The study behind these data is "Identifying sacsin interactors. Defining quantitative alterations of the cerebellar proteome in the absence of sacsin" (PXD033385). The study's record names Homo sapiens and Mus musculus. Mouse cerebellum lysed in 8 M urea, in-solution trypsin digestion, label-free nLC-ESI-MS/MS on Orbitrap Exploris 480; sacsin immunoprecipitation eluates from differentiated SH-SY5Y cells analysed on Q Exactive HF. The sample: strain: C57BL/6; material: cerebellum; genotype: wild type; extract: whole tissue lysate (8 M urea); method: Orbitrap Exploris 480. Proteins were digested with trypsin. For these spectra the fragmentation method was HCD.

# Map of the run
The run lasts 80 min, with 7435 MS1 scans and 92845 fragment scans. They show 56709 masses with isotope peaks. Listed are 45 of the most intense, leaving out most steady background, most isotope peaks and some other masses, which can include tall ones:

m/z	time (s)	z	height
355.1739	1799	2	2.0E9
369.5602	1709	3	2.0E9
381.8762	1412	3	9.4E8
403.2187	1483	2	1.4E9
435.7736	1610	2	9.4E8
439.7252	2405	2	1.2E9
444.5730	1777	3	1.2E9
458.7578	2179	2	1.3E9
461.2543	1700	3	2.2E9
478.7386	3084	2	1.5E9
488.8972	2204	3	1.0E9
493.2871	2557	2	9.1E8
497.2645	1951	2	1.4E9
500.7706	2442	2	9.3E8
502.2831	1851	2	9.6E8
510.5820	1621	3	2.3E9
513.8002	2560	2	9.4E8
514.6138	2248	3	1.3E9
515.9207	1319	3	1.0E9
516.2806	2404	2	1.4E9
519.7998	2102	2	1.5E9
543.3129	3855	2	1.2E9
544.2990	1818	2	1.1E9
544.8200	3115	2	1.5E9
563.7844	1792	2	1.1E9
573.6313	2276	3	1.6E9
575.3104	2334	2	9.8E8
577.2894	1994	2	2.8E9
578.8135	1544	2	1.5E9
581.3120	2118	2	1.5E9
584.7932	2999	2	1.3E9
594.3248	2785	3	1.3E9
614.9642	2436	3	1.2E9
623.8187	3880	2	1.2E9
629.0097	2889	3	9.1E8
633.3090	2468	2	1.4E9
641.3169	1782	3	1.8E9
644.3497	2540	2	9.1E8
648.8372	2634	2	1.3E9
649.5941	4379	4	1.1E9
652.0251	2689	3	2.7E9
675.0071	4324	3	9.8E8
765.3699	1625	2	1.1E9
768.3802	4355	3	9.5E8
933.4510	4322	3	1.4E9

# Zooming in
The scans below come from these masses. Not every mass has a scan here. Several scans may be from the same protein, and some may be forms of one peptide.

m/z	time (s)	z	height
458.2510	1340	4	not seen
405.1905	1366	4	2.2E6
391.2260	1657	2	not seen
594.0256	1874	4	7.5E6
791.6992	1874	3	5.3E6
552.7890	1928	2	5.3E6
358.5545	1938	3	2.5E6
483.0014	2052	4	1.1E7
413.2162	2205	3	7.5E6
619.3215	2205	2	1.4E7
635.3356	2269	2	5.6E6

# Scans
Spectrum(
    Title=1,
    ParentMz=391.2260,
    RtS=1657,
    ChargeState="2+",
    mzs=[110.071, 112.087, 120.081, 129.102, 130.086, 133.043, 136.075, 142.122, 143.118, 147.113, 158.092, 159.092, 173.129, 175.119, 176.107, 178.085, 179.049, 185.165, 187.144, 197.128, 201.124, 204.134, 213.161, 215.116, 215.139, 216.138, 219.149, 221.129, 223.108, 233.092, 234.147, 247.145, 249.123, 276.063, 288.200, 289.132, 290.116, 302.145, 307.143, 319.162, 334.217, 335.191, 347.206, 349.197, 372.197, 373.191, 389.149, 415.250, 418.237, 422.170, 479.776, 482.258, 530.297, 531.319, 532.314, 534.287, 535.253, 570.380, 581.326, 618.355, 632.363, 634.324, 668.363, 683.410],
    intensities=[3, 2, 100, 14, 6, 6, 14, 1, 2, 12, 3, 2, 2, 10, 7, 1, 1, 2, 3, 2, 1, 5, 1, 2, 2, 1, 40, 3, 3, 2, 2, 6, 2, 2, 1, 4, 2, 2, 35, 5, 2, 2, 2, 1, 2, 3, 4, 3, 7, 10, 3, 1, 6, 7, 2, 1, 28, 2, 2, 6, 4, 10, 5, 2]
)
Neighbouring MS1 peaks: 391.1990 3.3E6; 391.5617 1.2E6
Best match: ISVFTSK (firm, 98%)
Annotated peaks: y_1 +K (147.113), y_2 +S (234.147), y_3 +T (335.191), y_4 +F (482.258), y_5 +V (581.326), y_6 +S (668.363), b_2 +IS (201.124), y_1-H2O (129.102), y_1-NH3 (130.086), y_2-H2O (216.138), b_5-H2O (530.297), a_2 (173.129), immonium F (120.081)

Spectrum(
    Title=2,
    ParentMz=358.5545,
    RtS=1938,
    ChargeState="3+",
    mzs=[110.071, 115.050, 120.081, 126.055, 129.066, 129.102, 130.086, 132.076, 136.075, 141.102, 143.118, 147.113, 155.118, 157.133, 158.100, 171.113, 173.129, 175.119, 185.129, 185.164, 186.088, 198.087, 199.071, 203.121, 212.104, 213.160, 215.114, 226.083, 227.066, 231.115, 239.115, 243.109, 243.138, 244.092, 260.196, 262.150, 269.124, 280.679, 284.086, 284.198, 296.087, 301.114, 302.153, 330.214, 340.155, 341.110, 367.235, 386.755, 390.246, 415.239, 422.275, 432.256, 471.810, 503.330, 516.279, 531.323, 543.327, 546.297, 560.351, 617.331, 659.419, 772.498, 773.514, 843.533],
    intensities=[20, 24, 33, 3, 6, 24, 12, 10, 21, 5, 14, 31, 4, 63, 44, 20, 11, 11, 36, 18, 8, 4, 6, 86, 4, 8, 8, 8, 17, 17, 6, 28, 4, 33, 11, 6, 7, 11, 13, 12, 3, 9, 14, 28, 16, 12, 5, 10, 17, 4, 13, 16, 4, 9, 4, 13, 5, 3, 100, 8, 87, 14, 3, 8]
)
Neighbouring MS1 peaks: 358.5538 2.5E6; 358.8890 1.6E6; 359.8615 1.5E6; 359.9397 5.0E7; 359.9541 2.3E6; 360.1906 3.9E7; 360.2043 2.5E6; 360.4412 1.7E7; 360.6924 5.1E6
Best match: MVAIVGLSRK (firm, 99%)
Annotated peaks: y_1 +K (147.113), y_3 +SR (390.246), y_4 +L (503.330), y_5 +G (560.351), y_5++ (280.679), y_6 +V (659.419), y_6++ (330.214), y_7 +I (772.498), y_7++ (386.755), y_8 +A (843.533), y_8++ (422.275), y_9++ +V (471.810), b_2 +MV (231.115), b_3 +A (302.153), b_4 +I (415.239), y_1-H2O (129.102), y_1-NH3 (130.086), y_5-NH3 (543.327), a_2 (203.121), VA-CO internal (143.118), AI-CO internal (157.133), VA internal (171.113), AI internal (185.129), IV-CO internal (185.164), IV internal (213.160), VAI internal (284.198)

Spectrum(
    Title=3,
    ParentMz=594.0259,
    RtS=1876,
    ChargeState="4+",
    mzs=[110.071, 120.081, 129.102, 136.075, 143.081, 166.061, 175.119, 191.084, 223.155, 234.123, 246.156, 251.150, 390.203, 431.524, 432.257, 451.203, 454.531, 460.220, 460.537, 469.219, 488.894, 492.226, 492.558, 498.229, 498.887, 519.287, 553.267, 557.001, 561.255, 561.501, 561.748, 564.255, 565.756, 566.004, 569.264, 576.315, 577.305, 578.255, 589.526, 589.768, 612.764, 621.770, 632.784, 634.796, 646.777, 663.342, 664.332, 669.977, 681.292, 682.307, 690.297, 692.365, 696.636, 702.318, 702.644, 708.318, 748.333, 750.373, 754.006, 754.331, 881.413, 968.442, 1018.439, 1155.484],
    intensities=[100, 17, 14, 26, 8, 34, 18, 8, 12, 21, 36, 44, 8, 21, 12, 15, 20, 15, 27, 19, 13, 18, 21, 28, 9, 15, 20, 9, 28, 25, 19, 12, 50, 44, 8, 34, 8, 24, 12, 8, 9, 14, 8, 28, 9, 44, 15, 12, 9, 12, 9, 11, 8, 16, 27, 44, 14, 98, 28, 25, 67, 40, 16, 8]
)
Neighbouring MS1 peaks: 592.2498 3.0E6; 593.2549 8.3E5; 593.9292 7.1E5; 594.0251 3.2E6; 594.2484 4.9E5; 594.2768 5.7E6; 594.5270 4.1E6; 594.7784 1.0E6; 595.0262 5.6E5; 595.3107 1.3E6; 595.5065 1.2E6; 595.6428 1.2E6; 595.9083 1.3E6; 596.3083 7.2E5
Best match: IHDLREQMMNHSMSSGSGSLR (firm, 99%)
Annotated peaks: y_1 +R (175.119), y_4 +GSL (432.257), y_5 +S (519.287), y_6 +G (576.315), y_7 +S (663.342), y_8 +S (750.373), y_9 +M (881.413), y_10 +S (968.442), y_18+++ (669.977), y_19+++ +D (708.318), y_20+++ +H (754.006), y_20++++ (565.756), b_2 +IH (251.150), b_10++ (634.796), b_11+++ +H (469.219), b_12+++ +S (498.229), b_9-NH3++ (569.264), a_2 (223.155), parent-H2O++++ (589.526), parent-NH3++++ (589.768), immonium H (110.071), y_20++++ iso1 (566.004)

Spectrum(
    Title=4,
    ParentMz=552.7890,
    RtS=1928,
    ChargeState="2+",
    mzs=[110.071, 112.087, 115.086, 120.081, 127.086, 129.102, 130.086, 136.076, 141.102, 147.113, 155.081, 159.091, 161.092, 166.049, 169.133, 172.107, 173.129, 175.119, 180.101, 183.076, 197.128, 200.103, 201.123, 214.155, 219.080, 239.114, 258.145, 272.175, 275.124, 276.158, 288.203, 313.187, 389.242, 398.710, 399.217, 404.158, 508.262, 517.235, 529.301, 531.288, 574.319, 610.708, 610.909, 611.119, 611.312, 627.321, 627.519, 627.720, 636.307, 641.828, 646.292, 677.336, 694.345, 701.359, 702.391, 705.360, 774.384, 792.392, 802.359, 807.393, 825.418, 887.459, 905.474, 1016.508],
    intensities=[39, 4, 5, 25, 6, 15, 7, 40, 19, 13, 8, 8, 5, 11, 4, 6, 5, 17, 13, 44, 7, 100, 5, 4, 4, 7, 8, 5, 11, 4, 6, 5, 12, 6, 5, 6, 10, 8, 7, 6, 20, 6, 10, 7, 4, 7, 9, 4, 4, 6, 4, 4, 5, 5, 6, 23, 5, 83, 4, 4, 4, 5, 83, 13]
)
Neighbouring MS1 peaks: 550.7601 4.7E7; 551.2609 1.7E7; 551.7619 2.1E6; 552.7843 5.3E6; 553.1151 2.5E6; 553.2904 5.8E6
Best match: AQISMGQLEK (firm, 99%)
Annotated peaks: y_1 +K (147.113), y_2 +E (276.158), y_3 +L (389.242), y_5 +GQ (574.319), y_6 +M (705.360), y_7 +S (792.392), y_8 +I (905.474), b_2 +AQ (200.103), b_3 +I (313.187), y_1-H2O (129.102), y_1-NH3 (130.086), y_2-H2O (258.145), y_7-H2O (774.384), y_8-H2O (887.459), y_9-NH3 (1016.508), y_9-H2O++ (508.262), b_2-NH3 (183.076), a_2 (172.107), IS-CO internal (173.129), IS internal (201.123), SM internal (219.080), SMGQ internal (404.158)

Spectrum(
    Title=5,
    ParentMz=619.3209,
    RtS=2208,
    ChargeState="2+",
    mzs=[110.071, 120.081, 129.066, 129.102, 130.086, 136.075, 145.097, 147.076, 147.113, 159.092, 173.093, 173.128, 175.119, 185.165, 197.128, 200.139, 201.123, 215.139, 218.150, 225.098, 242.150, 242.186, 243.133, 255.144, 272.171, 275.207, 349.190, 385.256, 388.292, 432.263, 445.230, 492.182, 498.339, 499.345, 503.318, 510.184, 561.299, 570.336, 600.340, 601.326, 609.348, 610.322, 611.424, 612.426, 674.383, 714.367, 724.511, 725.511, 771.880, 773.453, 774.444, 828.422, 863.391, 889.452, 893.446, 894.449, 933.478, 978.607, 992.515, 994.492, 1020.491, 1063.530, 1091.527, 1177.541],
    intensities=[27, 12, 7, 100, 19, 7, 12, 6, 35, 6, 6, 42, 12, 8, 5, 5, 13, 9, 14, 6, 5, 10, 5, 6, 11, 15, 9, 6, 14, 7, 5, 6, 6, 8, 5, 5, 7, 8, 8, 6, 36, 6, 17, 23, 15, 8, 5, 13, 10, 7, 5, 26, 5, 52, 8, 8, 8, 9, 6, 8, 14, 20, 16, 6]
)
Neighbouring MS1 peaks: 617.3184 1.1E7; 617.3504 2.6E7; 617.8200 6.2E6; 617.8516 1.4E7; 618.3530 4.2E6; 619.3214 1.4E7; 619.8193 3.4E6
Best match: SRGIGVFGDMAK (good, 90%)
Annotated peaks: y_1 +K (147.113), y_2 +A (218.150), y_3 +M (349.190), b_6 (570.336), b_9 +FGD (889.452), b_9++ (445.230), b_10 +M (1020.491), b_11 +A (1091.527), y_1-H2O (129.102), y_1-NH3 (130.086), y_2-H2O (200.139), y_2-NH3 (201.123), a_11 (1063.530), parent-H2O++ (610.322), immonium F (120.081)

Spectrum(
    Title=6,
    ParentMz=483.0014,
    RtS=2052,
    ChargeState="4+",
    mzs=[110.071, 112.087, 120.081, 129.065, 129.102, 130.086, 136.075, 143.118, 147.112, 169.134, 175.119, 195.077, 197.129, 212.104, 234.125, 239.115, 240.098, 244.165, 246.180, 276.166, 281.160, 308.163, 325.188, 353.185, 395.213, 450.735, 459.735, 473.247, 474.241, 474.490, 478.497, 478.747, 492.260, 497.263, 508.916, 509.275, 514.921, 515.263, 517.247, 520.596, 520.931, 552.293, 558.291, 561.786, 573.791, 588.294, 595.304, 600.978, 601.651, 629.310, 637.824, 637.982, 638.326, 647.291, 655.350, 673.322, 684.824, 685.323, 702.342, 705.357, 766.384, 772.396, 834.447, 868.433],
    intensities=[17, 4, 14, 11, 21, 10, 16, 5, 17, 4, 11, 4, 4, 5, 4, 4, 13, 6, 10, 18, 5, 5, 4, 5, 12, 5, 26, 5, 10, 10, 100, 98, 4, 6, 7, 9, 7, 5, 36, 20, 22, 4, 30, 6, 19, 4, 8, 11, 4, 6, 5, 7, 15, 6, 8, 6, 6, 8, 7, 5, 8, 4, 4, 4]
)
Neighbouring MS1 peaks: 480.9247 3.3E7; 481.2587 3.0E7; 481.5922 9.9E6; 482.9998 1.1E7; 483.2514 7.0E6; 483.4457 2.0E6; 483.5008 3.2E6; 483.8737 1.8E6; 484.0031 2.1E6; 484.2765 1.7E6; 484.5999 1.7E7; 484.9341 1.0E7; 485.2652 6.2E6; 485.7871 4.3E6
Best match: QQLREQLDEVERETR (firm, 99%)
Annotated peaks: y_1 +R (175.119), y_2 +T (276.166), y_4++ +RE (281.160), y_6++ +VE (395.213), y_7++ +E (459.735), y_8++ +D (517.247), y_9++ +L (573.791), y_10++ +Q (637.824), y_11++ +E (702.342), y_12+++ +R (520.596), y_13+++ +L (558.291), y_14+++ +Q (600.978), b_5 (655.350), y_5-NH3 (673.322), y_6-NH3 (772.396), y_10-NH3++ (629.310), b_2-H2O (239.115), b_2-NH3 (240.098), b_3-NH3 (353.185), b_5-NH3 (638.326), b_6-NH3 (766.384), b_8-H2O++ (497.263), parent-H2O++++ (478.497), parent-NH3++++ (478.747), immonium R-NH3 (112.087), y_12+++ iso1 (520.931)

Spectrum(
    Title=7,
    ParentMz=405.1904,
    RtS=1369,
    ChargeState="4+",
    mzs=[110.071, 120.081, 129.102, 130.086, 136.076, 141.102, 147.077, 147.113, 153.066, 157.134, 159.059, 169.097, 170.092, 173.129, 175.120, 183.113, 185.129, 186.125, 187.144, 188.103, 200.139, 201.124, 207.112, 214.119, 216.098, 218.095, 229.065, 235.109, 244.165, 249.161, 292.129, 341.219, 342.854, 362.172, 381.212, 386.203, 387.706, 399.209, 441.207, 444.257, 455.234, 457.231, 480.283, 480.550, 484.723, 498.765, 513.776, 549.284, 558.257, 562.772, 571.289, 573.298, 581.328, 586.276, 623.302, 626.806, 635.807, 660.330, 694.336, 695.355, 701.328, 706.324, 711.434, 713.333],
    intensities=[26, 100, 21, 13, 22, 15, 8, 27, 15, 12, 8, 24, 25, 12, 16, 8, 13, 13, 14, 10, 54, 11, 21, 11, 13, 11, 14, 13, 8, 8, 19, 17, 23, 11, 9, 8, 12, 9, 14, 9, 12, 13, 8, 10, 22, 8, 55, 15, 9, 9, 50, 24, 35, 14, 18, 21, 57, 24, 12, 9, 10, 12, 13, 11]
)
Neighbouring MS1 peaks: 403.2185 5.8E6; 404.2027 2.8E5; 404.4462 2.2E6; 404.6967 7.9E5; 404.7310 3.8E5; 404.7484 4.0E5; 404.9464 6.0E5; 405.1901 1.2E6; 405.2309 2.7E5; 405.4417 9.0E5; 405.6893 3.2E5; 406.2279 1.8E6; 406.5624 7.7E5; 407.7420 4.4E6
Best match: NTLSSFSSAHMGGHGK (firm, 99%)
Annotated peaks: y_1 +K (147.113), y_5 (455.234), y_6 +M (586.276), y_7++ +H (362.172), y_9++ +SA (441.207), y_10++ +S (484.723), y_11++ +F (558.257), b_2 +NT (216.098), y_1-H2O (129.102), y_1-NH3 (130.086), y_2-H2O (186.125), a_2 (188.103), immonium H (110.071), immonium F (120.081)

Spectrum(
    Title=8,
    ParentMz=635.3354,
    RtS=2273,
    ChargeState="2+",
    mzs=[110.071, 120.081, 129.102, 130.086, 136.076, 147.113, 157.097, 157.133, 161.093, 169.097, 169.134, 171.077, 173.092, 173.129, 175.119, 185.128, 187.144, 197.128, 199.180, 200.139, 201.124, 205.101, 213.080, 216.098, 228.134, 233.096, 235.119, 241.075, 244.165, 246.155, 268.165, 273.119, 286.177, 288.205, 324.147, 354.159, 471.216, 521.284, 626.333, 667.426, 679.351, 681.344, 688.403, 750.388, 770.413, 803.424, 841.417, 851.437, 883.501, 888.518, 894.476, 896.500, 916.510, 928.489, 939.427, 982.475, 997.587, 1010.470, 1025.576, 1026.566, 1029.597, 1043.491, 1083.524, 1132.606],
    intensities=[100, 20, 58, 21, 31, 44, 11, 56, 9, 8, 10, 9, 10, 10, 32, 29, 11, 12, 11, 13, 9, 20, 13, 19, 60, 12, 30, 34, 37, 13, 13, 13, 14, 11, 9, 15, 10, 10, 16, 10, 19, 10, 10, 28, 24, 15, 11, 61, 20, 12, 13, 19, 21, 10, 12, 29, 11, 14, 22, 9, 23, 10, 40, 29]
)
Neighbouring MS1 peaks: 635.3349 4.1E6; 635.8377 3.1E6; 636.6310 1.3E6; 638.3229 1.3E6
Best match: HCILDVSGNAIK (firm, 99%)
Annotated peaks: y_1 +K (147.113), y_7 (688.403), y_8 +D (803.424), y_9 +L (916.510), y_10 +I (1029.597), y_11 +C (1132.606), b_2 +HC (241.075), b_3 +I (354.159), b_6 +LDV (681.344), b_9 +SGN (939.427), b_10 +A (1010.470), y_1-H2O (129.102), y_1-NH3 (130.086), a_2 (213.080), a_10 (982.475), parent-H2O++ (626.333), immonium H (110.071)

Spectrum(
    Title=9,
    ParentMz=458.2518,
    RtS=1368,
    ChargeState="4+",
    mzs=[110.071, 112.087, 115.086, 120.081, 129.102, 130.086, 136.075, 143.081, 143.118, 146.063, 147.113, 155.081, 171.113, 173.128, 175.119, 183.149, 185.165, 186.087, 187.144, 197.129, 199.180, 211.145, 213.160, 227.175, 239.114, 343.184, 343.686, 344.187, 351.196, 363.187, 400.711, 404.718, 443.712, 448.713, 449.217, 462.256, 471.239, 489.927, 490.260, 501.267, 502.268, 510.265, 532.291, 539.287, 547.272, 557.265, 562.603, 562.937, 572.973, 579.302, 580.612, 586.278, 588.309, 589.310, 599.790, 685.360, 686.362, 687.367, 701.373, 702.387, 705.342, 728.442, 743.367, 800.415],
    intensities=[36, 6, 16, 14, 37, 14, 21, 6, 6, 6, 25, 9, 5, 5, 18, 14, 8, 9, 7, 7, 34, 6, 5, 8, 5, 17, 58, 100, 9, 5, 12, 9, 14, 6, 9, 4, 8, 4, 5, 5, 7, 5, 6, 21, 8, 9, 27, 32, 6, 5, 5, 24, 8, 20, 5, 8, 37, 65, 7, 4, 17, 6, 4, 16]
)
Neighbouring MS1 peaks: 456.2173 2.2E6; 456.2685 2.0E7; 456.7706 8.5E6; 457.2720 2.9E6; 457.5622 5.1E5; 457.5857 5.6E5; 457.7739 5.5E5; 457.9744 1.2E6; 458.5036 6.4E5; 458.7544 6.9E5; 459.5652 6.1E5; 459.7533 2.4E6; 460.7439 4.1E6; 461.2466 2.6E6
Best match: LTHEVRGPELVHVSEK (fair, 80%)
Annotated peaks: y_1 +K (147.113), y_3 +SE (363.187), y_4 +V (462.256), y_14+++ (539.287), y_14++++ (404.718), y_15+++ +T (572.973), b_9++ (510.265), y_1-H2O (129.102), y_1-NH3 (130.086), b_2-H2O (197.129), b_9-H2O++ (501.267), a_2 (187.144), immonium H (110.071), immonium R-NH3 (112.087)

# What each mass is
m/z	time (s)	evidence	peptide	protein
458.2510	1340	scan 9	LTHEVRGPELVHVSEK (uncertain)	Dlg2, if the peptide is right
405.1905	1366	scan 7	NTLSSFSSAHMGGHGK	Sbf1
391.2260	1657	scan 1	ISVFTSK	Rims2
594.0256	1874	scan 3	IHDLREQMMNHSMSSGSGSLR	Dlg2
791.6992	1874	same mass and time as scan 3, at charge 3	IHDLREQMMNHSMSSGSGSLR	Dlg2
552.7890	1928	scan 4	AQISMGQLEK	Ca14
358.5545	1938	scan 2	MVAIVGLSRK	Rims2
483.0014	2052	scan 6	QQLREQLDEVERETR	Itsn1
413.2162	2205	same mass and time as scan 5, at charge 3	SRGIGVFGDMAK	Mars1
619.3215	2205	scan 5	SRGIGVFGDMAK	Mars1
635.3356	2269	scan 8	HCILDVSGNAIK	Dlg2 (or a close relative)

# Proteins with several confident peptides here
- Scans 1 and 2: 2 peptides of Regulating synaptic membrane exocytosis protein 2 (Rims2, Q9EQZ7). These scans cover residues 1211-1217 and 1273-1282 of its 1530 residues.
- Scans 3 and 8: 2 peptides of Disks large homolog 2 (Dlg2, Q91XM9). These scans cover residues 512-532 and 753-764 of its 852 residues. 1 of the peptides could also come from a close relative. Scan 9 may belong here too.